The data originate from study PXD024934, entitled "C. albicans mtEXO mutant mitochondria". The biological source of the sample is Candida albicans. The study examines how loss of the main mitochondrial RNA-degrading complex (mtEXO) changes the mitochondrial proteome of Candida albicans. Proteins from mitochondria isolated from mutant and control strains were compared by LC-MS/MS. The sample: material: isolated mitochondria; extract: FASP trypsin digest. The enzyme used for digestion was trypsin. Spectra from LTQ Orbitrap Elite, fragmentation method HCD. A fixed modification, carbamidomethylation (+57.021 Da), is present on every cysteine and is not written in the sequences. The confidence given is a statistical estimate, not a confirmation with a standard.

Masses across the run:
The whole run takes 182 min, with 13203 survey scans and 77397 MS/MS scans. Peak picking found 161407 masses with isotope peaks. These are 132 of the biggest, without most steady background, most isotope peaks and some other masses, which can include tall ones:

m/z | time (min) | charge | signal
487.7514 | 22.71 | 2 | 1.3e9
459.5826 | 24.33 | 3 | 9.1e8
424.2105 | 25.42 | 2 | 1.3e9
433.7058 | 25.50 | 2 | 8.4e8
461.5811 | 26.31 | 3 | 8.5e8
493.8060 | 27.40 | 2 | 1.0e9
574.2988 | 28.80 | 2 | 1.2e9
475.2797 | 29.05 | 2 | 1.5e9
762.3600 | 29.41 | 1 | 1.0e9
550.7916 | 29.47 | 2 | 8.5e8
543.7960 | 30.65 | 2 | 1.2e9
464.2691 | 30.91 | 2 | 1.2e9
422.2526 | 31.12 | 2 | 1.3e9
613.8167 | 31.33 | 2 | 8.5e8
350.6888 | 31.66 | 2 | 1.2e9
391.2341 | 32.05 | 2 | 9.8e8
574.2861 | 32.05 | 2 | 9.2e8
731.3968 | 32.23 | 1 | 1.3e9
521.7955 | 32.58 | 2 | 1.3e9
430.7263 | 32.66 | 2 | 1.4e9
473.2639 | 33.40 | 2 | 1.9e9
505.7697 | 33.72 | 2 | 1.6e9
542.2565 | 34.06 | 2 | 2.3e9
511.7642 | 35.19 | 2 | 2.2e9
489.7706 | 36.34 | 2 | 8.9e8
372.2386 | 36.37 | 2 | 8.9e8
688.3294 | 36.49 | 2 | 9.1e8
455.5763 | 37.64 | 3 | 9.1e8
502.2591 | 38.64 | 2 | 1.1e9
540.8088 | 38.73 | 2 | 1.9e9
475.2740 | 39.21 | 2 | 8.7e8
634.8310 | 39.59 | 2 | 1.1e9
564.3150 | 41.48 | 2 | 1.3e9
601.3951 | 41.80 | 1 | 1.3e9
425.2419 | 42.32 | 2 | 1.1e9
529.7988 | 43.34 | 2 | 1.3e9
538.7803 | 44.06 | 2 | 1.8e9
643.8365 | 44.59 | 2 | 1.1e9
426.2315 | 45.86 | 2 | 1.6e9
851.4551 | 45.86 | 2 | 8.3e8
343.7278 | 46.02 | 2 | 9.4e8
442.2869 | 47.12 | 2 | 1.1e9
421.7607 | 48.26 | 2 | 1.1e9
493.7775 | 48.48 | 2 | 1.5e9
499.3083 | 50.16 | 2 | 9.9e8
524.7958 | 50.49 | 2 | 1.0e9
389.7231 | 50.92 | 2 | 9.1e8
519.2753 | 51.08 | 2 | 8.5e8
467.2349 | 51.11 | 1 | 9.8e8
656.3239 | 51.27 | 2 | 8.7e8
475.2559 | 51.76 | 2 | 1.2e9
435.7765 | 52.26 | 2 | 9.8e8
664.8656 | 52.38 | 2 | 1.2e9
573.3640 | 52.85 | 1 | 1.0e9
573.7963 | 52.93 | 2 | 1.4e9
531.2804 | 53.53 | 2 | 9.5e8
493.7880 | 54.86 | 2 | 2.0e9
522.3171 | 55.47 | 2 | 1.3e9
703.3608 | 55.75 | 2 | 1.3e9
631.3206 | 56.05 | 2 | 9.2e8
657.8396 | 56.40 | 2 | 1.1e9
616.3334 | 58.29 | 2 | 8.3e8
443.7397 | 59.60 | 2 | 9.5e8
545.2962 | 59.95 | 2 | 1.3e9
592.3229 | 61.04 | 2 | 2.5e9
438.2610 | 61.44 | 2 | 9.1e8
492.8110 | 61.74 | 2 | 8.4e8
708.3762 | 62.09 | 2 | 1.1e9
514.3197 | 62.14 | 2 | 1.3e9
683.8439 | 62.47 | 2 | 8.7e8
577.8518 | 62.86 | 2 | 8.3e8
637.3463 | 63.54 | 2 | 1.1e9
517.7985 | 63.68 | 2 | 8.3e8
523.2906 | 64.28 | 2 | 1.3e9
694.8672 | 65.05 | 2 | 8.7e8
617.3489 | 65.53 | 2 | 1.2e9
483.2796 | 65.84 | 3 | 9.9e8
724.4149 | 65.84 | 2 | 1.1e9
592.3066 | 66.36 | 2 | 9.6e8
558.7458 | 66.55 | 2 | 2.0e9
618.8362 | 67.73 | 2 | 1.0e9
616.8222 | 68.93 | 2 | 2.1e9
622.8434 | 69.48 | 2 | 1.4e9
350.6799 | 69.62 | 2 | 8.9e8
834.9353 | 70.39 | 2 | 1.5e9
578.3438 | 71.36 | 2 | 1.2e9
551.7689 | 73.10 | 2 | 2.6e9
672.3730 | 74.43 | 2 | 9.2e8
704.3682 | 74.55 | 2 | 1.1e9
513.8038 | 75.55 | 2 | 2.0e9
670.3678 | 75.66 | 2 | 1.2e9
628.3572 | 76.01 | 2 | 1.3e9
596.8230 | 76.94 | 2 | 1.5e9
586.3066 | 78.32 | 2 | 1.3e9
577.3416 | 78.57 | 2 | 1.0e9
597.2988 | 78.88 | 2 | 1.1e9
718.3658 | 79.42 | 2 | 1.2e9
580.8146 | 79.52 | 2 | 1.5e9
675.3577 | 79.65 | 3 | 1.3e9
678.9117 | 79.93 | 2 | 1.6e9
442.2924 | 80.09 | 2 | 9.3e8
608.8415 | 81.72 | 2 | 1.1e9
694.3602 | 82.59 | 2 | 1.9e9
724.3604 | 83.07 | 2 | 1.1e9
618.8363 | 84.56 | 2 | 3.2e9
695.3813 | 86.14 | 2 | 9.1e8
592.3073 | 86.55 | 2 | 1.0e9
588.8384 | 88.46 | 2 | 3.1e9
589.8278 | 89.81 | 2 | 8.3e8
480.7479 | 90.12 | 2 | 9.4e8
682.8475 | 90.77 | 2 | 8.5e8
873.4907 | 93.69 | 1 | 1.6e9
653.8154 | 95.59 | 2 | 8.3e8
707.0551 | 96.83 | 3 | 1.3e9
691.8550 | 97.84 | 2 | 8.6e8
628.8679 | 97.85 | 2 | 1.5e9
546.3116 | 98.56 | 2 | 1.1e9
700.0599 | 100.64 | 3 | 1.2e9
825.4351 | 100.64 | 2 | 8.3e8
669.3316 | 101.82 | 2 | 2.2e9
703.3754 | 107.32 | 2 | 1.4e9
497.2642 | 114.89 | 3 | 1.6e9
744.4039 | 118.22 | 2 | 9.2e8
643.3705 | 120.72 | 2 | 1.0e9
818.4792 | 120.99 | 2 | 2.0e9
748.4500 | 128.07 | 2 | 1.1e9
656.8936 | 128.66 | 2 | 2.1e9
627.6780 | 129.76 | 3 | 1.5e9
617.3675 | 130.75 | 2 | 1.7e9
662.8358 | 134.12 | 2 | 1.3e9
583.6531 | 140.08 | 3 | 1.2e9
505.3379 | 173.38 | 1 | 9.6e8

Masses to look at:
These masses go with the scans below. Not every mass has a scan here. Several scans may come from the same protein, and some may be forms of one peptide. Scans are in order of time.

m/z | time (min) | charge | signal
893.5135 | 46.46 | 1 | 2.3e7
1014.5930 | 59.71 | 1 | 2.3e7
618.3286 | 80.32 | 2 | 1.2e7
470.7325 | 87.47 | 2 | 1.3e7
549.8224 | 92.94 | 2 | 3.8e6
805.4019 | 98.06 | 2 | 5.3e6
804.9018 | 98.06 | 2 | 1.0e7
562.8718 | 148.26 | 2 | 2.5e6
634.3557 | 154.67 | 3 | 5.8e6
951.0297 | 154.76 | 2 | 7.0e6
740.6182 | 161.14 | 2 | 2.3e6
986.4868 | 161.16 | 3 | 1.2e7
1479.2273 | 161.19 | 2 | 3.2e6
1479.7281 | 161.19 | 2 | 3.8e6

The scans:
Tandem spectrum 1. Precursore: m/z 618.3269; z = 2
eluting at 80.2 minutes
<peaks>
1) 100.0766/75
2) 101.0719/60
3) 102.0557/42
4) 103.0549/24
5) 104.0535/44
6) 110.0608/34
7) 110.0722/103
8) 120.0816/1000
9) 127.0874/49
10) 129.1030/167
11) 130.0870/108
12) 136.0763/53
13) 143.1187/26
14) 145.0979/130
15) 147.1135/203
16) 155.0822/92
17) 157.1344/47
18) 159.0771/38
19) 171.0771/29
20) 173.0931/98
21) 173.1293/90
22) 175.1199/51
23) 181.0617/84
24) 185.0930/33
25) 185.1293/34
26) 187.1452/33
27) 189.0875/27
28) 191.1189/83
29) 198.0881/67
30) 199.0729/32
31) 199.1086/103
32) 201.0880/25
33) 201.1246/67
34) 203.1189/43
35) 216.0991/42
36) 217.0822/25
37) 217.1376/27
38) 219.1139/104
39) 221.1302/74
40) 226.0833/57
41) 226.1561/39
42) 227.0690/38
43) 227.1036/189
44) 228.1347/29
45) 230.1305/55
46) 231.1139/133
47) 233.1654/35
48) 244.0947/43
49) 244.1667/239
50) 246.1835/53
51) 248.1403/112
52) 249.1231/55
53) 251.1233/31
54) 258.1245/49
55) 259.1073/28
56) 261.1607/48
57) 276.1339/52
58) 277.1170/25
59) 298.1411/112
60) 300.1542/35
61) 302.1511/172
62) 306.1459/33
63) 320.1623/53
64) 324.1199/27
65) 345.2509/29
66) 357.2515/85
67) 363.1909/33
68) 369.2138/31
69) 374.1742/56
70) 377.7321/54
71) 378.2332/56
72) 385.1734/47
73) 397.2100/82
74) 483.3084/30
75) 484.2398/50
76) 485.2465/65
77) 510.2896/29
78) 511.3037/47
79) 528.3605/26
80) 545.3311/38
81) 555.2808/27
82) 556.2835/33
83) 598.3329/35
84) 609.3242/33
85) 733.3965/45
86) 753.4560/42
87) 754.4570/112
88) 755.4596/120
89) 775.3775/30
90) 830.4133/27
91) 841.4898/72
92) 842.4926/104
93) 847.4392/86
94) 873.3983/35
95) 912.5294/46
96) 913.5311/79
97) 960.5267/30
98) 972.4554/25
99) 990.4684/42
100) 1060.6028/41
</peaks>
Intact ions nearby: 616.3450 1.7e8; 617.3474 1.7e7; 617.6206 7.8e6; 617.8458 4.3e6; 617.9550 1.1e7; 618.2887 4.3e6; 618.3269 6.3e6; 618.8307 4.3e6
Peak annotations: 101.07 = a1, 102.06 = imm(E), 104.05 = imm(M), 120.08 = imm(F), 129.10 = y1-H2O, 130.09 = y1-NH3, 147.11 = y1, 246.18 = y2, 248.14 = a2, 258.12 = b2-H2O, 259.11 = b2-NH3, 276.13 = b2, 300.15 = internal AEV, 345.25 = y3, 485.25 = b4-H2O, 545.33 = y5, 609.32 = prec-H2O²⁺, 733.40 = y7, 830.41 = y8-NH3, 847.44 = y8, 873.40 = b8-H2O, 960.53 = y9, 972.46 = b9-H2O, 990.47 = b9
Shortlist:
- QFINGMAEVVK, 0.99
Source protein: Pentafunctional AROM polypeptide (ARO1, Q5AME2)

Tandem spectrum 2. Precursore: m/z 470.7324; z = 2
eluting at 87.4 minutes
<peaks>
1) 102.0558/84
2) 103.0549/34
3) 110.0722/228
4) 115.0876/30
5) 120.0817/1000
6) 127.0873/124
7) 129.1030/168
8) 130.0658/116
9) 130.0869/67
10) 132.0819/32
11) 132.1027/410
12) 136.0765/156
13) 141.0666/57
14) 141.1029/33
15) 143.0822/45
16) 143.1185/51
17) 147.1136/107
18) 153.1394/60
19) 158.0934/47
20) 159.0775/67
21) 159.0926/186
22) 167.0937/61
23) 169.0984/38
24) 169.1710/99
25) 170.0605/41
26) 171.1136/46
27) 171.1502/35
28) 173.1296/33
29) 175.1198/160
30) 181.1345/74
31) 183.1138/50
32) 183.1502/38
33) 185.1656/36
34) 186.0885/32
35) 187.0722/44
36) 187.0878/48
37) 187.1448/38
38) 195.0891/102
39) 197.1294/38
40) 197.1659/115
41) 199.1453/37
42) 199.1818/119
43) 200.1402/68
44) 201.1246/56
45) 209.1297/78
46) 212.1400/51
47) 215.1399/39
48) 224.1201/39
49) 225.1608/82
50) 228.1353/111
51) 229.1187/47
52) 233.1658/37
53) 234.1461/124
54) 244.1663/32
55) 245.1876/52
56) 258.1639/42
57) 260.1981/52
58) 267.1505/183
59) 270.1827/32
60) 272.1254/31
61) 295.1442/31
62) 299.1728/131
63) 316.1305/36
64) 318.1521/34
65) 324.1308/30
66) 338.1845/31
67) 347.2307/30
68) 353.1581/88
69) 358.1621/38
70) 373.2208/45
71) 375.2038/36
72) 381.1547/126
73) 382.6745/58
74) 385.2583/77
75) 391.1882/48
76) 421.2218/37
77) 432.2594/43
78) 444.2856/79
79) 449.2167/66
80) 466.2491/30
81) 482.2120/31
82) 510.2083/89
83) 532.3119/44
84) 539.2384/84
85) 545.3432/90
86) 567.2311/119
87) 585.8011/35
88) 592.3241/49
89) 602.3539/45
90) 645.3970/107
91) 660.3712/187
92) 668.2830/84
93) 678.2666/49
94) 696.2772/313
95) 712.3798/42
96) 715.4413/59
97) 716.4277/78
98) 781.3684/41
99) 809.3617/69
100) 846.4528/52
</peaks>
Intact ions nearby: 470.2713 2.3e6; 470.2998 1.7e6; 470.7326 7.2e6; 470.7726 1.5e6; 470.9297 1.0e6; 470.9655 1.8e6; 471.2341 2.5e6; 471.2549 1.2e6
Peak annotations: no assignments
Shortlist: no peptide assigned

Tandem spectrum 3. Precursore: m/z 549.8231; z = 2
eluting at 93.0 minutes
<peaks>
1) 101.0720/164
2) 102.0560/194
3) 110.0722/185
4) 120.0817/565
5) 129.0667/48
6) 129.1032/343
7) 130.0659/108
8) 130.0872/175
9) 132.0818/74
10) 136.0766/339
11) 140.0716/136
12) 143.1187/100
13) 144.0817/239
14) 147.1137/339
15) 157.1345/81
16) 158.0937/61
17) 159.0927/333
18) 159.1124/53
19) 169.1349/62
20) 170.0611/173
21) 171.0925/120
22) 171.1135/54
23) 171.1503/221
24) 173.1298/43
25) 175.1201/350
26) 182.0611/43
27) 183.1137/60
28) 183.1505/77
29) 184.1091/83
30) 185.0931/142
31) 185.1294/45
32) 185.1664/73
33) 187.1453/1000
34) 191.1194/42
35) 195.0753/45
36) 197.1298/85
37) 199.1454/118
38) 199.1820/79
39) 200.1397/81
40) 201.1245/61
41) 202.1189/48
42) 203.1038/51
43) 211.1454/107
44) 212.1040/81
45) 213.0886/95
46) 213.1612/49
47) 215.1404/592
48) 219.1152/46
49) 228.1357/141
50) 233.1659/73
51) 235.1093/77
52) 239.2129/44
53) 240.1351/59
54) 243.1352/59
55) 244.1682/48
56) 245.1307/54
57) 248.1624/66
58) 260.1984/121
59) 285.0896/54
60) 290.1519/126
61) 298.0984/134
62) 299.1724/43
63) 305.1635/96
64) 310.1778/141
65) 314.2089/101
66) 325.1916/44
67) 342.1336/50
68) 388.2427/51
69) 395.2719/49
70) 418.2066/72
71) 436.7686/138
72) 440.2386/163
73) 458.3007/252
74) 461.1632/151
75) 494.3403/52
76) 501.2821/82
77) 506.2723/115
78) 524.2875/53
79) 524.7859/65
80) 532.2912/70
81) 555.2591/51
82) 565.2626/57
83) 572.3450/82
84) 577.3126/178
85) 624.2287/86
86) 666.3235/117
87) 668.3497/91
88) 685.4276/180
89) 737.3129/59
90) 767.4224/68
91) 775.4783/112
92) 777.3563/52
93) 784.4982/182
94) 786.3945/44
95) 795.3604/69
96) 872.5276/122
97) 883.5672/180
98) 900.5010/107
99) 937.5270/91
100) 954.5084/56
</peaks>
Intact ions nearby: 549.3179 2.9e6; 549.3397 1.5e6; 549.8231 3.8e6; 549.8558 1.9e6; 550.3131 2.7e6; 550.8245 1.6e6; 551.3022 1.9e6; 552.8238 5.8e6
Peak annotations: no assignments
Shortlist: not identified
Seems to contain ions of: TLVVLNPLTK, 2+, precursor 549.35. Ions: 147.11 = y1, 215.14 = b2, 248.16 = y2, 314.21 = b3, 458.30 = y4, 685.43 = y6, 784.50 = y7, 883.57 = y8

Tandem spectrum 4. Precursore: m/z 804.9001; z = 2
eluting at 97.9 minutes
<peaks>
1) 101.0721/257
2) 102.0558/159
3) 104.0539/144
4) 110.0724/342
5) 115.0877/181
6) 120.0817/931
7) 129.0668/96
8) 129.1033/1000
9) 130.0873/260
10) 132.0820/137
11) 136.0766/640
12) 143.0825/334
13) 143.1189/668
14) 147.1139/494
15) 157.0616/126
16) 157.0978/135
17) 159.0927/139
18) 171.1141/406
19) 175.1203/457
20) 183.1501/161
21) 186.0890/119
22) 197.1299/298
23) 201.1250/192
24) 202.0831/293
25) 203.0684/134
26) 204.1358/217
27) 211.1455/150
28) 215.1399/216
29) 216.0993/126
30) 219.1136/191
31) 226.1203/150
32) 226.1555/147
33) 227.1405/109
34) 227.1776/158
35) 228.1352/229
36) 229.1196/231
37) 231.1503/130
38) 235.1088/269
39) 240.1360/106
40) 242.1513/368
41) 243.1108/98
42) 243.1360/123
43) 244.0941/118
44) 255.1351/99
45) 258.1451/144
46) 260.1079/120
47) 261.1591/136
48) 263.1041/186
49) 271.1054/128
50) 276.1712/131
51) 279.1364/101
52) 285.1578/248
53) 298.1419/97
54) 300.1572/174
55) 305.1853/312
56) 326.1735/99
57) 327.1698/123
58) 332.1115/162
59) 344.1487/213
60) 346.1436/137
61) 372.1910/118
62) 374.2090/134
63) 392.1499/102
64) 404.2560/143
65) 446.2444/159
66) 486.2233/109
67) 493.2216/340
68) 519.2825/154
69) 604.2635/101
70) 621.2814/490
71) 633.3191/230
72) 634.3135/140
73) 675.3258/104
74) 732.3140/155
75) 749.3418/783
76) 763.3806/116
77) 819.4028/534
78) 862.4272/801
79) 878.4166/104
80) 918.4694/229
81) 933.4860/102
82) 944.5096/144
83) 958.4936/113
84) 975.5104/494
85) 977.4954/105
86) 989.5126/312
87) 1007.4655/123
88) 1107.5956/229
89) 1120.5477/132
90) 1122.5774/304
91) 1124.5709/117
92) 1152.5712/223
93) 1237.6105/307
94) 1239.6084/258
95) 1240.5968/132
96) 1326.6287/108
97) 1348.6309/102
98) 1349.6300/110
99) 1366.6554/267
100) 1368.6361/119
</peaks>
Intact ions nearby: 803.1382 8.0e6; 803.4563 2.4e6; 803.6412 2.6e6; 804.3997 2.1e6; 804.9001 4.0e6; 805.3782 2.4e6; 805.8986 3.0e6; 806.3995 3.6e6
Peak annotations: 101.07 = imm(Q), 102.06 = imm(E), 115.09 = a2, 120.08 = imm(F), 143.08 = b2, 175.12 = y1, 242.15 = b3, 276.17 = y2, 300.16 = internal AVE, 344.15 = internal VED, 392.15 = internal EDF, 486.22 = b5, 493.22 = y4, 621.28 = y5, 732.31 = y6-NH3, 749.34 = y6, 862.43 = y7, 958.49 = y8-NH3, 975.51 = y8, 1122.58 = y9, 1237.61 = y10, 1348.63 = y11-H2O, 1349.63 = y11-NH3, 1366.66 = y11
Shortlist:
- AAVEDFLLQQGCTR as its M+1 isotope, 0.99
Source protein: Pentafunctional AROM polypeptide (ARO1, Q5AME2)

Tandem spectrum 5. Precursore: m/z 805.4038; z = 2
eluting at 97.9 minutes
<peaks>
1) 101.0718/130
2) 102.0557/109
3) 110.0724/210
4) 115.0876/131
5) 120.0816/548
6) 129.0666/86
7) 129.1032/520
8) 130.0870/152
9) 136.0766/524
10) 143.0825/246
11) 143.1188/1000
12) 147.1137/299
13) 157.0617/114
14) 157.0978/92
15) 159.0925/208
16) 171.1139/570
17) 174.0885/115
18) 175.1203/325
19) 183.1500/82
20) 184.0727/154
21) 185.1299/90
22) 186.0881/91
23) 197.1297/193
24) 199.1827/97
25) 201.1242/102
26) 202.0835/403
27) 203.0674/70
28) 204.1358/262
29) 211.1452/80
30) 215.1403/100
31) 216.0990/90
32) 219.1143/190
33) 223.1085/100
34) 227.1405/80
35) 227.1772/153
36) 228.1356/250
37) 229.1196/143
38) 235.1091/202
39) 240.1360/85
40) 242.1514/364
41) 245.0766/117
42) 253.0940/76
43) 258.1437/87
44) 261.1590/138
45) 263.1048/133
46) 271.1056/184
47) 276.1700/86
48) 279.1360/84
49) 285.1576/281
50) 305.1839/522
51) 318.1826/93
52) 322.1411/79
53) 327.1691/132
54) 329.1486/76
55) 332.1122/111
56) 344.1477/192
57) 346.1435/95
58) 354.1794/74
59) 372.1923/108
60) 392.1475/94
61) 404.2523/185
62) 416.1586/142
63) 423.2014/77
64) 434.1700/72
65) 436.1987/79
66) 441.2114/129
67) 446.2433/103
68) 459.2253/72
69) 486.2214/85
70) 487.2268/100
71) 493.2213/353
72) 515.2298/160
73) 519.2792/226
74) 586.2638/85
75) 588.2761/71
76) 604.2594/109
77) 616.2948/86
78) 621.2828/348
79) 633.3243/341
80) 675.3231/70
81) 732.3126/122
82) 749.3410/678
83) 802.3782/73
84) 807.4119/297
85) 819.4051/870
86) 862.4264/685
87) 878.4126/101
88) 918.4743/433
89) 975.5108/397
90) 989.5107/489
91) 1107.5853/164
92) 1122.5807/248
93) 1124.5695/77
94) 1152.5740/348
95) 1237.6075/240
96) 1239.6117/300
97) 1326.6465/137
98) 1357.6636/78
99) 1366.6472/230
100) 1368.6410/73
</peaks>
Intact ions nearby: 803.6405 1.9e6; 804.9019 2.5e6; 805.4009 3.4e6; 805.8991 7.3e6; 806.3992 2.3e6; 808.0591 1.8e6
Peak annotations: 101.07 = imm(Q), 102.06 = imm(E), 115.09 = a2, 120.08 = imm(F), 143.08 = b2, 175.12 = y1, 242.15 = b3, 276.17 = y2, 344.15 = internal VED, 392.15 = internal EDF, 423.20 = y7-NH3²⁺, 436.20 = y3, 486.22 = b5, 493.22 = y4, 604.26 = y5-NH3, 621.28 = y5, 732.31 = y6-NH3, 749.34 = y6, 862.43 = y7, 975.51 = y8, 1122.58 = y9, 1237.61 = y10, 1366.65 = y11
Shortlist:
- AAVEDFLLQQGCTR as its M+2 isotope, 0.99
Source protein: Pentafunctional AROM polypeptide (ARO1, Q5AME2)

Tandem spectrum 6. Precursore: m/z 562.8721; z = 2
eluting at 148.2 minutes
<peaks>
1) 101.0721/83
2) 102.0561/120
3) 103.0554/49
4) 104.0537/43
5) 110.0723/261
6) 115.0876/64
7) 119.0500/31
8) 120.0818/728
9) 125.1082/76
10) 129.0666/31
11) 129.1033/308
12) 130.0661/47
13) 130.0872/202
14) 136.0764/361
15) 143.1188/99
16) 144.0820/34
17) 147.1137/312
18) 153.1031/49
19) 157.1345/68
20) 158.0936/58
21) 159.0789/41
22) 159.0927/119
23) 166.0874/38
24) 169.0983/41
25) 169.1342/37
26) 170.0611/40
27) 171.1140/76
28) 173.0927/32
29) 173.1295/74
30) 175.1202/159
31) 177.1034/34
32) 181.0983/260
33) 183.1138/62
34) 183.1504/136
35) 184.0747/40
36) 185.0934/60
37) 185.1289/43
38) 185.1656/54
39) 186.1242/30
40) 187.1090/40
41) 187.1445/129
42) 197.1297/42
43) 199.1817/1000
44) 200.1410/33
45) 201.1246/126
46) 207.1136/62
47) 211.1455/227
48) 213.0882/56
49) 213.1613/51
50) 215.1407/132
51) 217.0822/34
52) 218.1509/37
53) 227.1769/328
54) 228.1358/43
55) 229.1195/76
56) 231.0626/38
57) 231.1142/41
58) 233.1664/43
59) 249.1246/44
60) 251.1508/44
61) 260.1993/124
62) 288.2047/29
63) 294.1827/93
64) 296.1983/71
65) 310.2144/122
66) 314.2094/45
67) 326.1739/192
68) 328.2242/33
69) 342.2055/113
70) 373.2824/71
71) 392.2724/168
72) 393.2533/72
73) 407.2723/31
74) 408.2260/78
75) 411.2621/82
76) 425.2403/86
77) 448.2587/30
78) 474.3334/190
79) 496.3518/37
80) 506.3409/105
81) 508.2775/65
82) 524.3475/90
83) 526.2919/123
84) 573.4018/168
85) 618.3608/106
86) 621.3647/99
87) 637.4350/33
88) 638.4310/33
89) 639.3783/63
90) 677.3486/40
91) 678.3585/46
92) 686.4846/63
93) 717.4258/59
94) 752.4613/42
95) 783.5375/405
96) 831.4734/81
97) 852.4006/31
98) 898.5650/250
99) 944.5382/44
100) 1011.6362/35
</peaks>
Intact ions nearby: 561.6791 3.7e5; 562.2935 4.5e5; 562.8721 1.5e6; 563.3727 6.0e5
Peak annotations: 129.10 = y1-H2O, 130.09 = y1-NH3, 147.11 = y1, 199.18 = a2, 227.18 = b2, 260.20 = y2, 310.21 = internal PLV, 314.21 = a3, 326.17 = internal LDP, 328.22 = internal TLL, 342.21 = b3, 373.28 = y3, 392.27 = y7²⁺, 411.26 = internal PLVT, 425.24 = internal DPLV, 474.33 = y4, 524.35 = internal PLVTL, 573.40 = y5, 637.44 = internal PLVTLL, 686.48 = y6, 752.46 = b7, 783.54 = y7, 898.57 = y8
Shortlist:
- LLDPLVTLLK, 0.99
Source protein: Nan1p (NAN1, Q5AFB9)

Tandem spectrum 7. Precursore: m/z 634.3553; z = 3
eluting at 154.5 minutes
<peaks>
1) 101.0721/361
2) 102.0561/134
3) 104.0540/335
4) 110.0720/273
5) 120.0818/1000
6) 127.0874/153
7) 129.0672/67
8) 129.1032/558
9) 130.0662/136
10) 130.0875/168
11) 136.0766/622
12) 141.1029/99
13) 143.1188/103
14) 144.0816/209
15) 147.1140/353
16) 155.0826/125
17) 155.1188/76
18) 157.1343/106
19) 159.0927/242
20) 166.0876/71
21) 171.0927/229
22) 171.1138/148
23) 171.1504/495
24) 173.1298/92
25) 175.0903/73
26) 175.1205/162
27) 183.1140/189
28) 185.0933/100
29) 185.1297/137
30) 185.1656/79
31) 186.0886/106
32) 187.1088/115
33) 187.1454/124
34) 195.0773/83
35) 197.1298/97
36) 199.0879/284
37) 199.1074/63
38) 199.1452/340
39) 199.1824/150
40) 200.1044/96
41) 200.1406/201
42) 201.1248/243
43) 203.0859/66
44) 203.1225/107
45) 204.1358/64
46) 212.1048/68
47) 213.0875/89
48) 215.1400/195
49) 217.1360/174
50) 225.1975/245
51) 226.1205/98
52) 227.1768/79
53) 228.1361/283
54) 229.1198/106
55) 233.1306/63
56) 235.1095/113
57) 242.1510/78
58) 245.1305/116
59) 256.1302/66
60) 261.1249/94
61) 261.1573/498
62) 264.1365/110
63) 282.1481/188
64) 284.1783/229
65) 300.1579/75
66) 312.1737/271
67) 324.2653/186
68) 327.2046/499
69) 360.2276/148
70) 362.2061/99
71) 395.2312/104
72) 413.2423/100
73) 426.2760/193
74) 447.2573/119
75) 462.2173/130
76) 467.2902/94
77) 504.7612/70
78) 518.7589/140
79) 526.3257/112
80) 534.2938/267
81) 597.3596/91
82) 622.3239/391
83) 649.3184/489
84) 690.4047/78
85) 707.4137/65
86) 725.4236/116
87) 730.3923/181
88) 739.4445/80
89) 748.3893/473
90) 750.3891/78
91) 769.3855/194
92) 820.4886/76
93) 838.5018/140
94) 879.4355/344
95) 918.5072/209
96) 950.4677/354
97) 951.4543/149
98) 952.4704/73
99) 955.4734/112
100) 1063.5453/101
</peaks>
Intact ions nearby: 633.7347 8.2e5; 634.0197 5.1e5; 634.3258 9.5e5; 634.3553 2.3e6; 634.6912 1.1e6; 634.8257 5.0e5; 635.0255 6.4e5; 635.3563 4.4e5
Peak annotations: 101.07 = imm(Q), 104.05 = imm(M), 129.10 = y1-H2O, 130.09 = y1-NH3, 147.11 = y1, 171.15 = a2, 187.11 = y2-NH3, 199.15 = b2, 204.14 = y2, 261.16 = y3, 282.15 = internal PTT-H2O, 300.16 = internal PTT, 327.20 = b3, 360.23 = y4, 413.24 = internal PTTL, 426.28 = b4, 447.26 = y5, 526.33 = internal PTTLL, 534.29 = y6, 649.32 = y7, 707.41 = b7-H2O, 725.42 = b7, 748.39 = y8, 838.50 = b8, 879.44 = y9, 950.47 = y10, 1063.55 = y11
Shortlist:
- VVQVPTTLLAMVDSSVGGK, 0.99
Source protein: Pentafunctional AROM polypeptide (ARO1, Q5AME2)

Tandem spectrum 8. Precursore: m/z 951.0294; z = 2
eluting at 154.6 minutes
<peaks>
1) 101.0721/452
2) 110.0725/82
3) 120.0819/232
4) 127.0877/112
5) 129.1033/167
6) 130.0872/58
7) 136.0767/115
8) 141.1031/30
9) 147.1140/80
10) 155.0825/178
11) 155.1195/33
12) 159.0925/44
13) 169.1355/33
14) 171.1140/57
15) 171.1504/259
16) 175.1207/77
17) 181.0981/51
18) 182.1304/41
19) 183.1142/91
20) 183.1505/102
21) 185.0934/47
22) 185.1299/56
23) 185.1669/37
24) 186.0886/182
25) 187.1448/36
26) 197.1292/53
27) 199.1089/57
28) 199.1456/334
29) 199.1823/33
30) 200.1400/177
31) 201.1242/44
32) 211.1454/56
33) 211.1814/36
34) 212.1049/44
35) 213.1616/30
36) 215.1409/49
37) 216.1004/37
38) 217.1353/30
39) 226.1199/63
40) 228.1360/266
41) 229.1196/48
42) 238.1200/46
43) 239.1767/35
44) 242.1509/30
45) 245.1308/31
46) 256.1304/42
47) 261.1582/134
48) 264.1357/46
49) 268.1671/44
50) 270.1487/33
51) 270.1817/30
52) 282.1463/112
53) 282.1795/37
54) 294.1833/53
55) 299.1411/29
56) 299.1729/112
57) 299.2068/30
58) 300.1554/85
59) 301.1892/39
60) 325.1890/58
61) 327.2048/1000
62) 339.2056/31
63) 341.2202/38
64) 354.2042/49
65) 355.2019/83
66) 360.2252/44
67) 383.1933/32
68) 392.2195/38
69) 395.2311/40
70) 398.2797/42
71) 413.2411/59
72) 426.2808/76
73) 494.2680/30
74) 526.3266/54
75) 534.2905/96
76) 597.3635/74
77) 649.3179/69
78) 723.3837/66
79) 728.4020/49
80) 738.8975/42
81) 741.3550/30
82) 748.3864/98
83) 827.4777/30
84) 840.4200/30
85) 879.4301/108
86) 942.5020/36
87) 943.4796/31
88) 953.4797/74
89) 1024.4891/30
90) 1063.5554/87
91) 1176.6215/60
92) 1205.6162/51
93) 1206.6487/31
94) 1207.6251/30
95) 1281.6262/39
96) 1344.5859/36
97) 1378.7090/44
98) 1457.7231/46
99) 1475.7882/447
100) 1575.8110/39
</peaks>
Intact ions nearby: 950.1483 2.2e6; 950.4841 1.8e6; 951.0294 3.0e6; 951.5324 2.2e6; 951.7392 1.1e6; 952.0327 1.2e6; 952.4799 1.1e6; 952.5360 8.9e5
Same neutral mass as scan 7, in a different charge state and at about the same time. Shared peaks include scan 7's y1, y3, y4, y6, y7, y8, y9 and y11.
Peak annotations: 101.07 = imm(Q), 129.10 = y1-H2O, 130.09 = y1-NH3, 147.11 = y1, 171.15 = a2, 199.15 = b2, 261.16 = y3, 282.15 = internal PTT-H2O, 299.21 = a3, 300.16 = internal PTT, 325.19 = internal QVP, 327.20 = b3, 360.23 = y4, 398.28 = a4, 413.24 = internal PTTL, 426.28 = b4, 526.33 = internal PTTLL, 534.29 = y6, 597.36 = internal PTTLLA, 649.32 = y7, 748.39 = y8, 879.43 = y9, 1063.56 = y11, 1176.62 = y12, 1475.79 = y15
Shortlist:
- VVQVPTTLLAMVDSSVGGK, 0.99
Source protein: Pentafunctional AROM polypeptide (ARO1, Q5AME2)
Likely also present: GPIATADLVVAHDGFTAGAELGYDISSAK, 3+, precursor 949.49. Ions: 155.08 = b2, 268.17 = b3, 339.21 = b4, 392.22 = y4, 840.42 = y8

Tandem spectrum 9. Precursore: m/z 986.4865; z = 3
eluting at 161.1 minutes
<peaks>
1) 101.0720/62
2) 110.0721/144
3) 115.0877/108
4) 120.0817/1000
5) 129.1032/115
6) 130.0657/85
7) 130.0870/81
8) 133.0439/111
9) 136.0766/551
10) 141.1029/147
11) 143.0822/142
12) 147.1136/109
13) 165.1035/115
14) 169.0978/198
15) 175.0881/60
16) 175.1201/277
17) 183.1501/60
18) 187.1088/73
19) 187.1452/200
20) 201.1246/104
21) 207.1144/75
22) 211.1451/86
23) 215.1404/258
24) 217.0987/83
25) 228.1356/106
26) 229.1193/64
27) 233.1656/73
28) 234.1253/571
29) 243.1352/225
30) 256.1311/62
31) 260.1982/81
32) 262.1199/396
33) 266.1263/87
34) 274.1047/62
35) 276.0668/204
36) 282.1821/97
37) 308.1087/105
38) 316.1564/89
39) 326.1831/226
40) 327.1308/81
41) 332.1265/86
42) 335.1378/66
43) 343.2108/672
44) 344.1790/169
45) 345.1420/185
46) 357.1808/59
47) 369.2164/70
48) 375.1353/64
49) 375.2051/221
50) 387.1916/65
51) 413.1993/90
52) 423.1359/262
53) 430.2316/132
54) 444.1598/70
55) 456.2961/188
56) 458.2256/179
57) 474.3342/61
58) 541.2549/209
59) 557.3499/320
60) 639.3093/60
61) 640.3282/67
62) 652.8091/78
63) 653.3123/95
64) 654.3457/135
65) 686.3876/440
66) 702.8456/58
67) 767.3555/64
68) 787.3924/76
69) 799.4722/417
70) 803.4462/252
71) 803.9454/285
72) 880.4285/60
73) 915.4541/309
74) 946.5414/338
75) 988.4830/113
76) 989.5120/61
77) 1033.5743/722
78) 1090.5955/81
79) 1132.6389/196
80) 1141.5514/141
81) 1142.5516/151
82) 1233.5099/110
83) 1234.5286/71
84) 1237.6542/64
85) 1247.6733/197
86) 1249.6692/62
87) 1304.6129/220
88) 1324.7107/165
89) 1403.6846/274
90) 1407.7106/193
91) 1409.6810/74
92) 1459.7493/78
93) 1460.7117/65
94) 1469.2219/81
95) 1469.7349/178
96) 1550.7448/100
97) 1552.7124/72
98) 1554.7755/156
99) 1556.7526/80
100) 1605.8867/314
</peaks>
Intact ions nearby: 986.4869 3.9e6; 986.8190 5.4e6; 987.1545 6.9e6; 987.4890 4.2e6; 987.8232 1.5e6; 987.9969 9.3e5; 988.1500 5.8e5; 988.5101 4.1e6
Peak annotations: 101.07 = imm(Q), 110.07 = imm(H), 120.08 = imm(F), 133.04 = imm(C(cam)), 136.08 = imm(Y), 141.10 = internal PA-CO, 169.10 = internal PA, 175.12 = y1, 183.15 = internal LP-CO, 187.11 = internal VS, 187.15 = internal TL-CO, 211.15 = internal LP, 215.14 = internal TL, 234.13 = a2, 243.14 = internal LE, 262.12 = b2, 266.13 = internal HQ, 276.07 = internal CD, 282.18 = internal LPA, 308.11 = internal FC, 326.18 = y3-NH3, 343.21 = y3, 375.14 = internal CDV, 375.21 = b3, 413.20 = internal FHQ, 423.14 = internal FCD, 456.30 = y4, 458.23 = b8²⁺, 557.35 = y5, 652.81 = b11²⁺, 653.31 = b11²⁺ 13C, 686.39 = y6, 787.39 = b7, 799.47 = y7, 915.45 = b8, 946.54 = y8, 1033.57 = y9, 1132.64 = y10, 1141.55 = b10, 1142.55 = b10 13C, 1247.67 = y11, 1304.61 = b11, 1403.68 = b12, 1407.71 = y12, 1550.74 = b13, 1554.78 = y13
Shortlist:
- NFIGAFHQPEYVFCDVSFLETLPAR, 0.99
Source protein: Pentafunctional AROM polypeptide (ARO1, Q5AME2)

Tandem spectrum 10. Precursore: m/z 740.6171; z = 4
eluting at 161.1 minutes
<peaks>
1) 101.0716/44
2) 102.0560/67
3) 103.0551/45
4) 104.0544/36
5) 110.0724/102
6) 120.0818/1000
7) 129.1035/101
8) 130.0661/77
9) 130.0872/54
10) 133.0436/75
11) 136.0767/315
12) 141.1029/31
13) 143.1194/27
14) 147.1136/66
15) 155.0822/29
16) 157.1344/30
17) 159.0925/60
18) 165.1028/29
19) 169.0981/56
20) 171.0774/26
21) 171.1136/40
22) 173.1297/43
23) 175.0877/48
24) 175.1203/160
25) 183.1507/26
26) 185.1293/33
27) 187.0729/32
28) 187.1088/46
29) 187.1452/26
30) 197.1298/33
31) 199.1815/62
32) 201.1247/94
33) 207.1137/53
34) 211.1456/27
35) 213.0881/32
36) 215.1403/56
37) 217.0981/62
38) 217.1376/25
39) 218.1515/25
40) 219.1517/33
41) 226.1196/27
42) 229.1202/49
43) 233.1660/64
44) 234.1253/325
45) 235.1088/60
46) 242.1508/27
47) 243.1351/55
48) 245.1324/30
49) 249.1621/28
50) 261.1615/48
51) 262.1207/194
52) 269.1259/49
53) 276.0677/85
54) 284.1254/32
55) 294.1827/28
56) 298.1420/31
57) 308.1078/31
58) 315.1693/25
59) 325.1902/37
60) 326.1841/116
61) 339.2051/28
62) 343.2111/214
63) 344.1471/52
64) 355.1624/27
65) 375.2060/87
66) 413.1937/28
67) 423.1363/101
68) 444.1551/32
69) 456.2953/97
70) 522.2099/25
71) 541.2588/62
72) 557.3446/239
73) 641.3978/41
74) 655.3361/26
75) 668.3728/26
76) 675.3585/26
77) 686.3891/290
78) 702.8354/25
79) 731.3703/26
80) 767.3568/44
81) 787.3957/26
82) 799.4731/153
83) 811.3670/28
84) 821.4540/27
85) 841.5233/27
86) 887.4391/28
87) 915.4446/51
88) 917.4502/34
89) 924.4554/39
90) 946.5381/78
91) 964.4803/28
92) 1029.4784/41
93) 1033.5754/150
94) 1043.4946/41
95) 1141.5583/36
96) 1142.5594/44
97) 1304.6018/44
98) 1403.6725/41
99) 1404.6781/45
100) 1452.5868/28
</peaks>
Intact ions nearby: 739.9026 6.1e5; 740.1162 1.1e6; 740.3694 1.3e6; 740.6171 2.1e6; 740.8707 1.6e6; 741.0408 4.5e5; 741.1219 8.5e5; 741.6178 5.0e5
Peak annotations: 101.07 = imm(Q), 102.06 = imm(E), 110.07 = imm(H), 120.08 = imm(F), 133.04 = imm(C(cam)), 136.08 = imm(Y), 141.10 = internal PA-CO, 143.12 = internal IG-CO, 169.10 = internal PA, 171.11 = internal IG, 175.12 = y1, 183.15 = internal LP-CO, 187.11 = internal VS, 187.15 = internal TL-CO, 197.13 = internal TL-H2O, 207.11 = internal SF-CO, 211.15 = internal LP, 215.14 = internal TL, 217.10 = internal SF-H2O, 226.12 = internal QP, 233.17 = internal FI-CO, 234.13 = a2, 235.11 = internal SF, 242.15 = internal IGA, 243.14 = internal LE, 261.16 = internal FI, 262.12 = b2, 276.07 = internal CD, 308.11 = internal FC, 326.18 = y3-NH3, 343.21 = y3, 355.16 = internal QPE, 375.21 = b3, 413.19 = internal FHQ, 423.14 = internal FCD, 456.30 = y4, 557.34 = y5, 668.37 = y6-H2O, 686.39 = y6, 787.40 = b7, 799.47 = y7, 915.44 = b8, 946.54 = y8, 964.48 = y16-H2O²⁺, 1033.58 = y9, 1141.56 = b10, 1142.56 = b10 13C, 1403.67 = b12, 1404.68 = b12 13C
Shortlist:
- NFIGAFHQPEYVFCDVSFLETLPAR as its M+2 isotope, 0.99
Source protein: Pentafunctional AROM polypeptide (ARO1, Q5AME2)

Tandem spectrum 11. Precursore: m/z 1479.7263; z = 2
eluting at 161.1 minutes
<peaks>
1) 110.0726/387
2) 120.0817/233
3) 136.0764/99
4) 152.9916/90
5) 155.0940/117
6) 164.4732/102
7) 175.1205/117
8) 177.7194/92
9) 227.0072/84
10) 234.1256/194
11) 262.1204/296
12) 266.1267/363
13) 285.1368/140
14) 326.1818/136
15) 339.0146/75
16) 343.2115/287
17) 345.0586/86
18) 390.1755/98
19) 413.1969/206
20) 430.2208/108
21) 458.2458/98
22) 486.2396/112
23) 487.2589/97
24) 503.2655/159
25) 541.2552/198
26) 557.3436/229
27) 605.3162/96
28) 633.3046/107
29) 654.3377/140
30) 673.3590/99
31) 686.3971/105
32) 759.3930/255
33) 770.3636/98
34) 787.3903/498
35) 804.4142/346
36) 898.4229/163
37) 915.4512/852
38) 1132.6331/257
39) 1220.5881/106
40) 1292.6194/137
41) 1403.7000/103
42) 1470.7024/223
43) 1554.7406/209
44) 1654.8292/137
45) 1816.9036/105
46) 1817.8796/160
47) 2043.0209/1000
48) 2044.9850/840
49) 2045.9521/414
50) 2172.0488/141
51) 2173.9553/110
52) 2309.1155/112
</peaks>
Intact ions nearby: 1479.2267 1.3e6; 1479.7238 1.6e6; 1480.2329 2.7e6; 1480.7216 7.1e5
Peak annotations: 110.07 = imm(H), 120.08 = imm(F), 136.08 = imm(Y), 175.12 = y1, 234.13 = a2, 262.12 = b2, 266.13 = internal HQ, 285.14 = internal FH, 326.18 = y3-NH3, 343.21 = y3, 413.20 = internal FHQ, 486.24 = b5-NH3, 503.27 = b5, 557.34 = y5, 633.30 = b6-NH3, 686.40 = y6, 759.39 = a7, 770.36 = b7-NH3, 787.39 = b7, 898.42 = b8-NH3, 915.45 = b8, 1132.63 = y10, 1403.70 = b12, 1470.70 = prec-NH3²⁺, 1816.90 = y15, 2043.02 = y17
Shortlist:
- NFIGAFHQPEYVFCDVSFLETLPAR as its M+1 isotope, 0.90
Source protein: Pentafunctional AROM polypeptide (ARO1, Q5AME2)

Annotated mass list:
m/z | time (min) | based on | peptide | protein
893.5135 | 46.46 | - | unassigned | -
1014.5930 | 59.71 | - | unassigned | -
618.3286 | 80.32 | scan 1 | QFINGMAEVVK | ARO1
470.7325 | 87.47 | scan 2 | unassigned | -
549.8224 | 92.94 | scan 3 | unassigned | -
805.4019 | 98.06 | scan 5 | AAVEDFLLQQGCTR as its M+2 isotope | ARO1
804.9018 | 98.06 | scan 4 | AAVEDFLLQQGCTR as its M+1 isotope | ARO1
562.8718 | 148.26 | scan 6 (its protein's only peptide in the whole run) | LLDPLVTLLK | NAN1 (rests on one peptide)
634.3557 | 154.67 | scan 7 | VVQVPTTLLAMVDSSVGGK | ARO1
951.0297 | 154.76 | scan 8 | VVQVPTTLLAMVDSSVGGK | ARO1
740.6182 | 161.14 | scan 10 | NFIGAFHQPEYVFCDVSFLETLPAR as its M+2 isotope | ARO1
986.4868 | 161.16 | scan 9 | NFIGAFHQPEYVFCDVSFLETLPAR | ARO1
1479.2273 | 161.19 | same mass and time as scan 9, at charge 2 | NFIGAFHQPEYVFCDVSFLETLPAR | ARO1
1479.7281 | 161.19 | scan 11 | NFIGAFHQPEYVFCDVSFLETLPAR as its M+1 isotope | ARO1

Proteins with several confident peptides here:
- Scans 1, 4, 5, 7, 8, 9, 10 and 11: 4 peptides of Pentafunctional AROM polypeptide (ARO1, Q5AME2). These scans cover residues 89-102, 131-149 and 159-194 of its 1551 residues.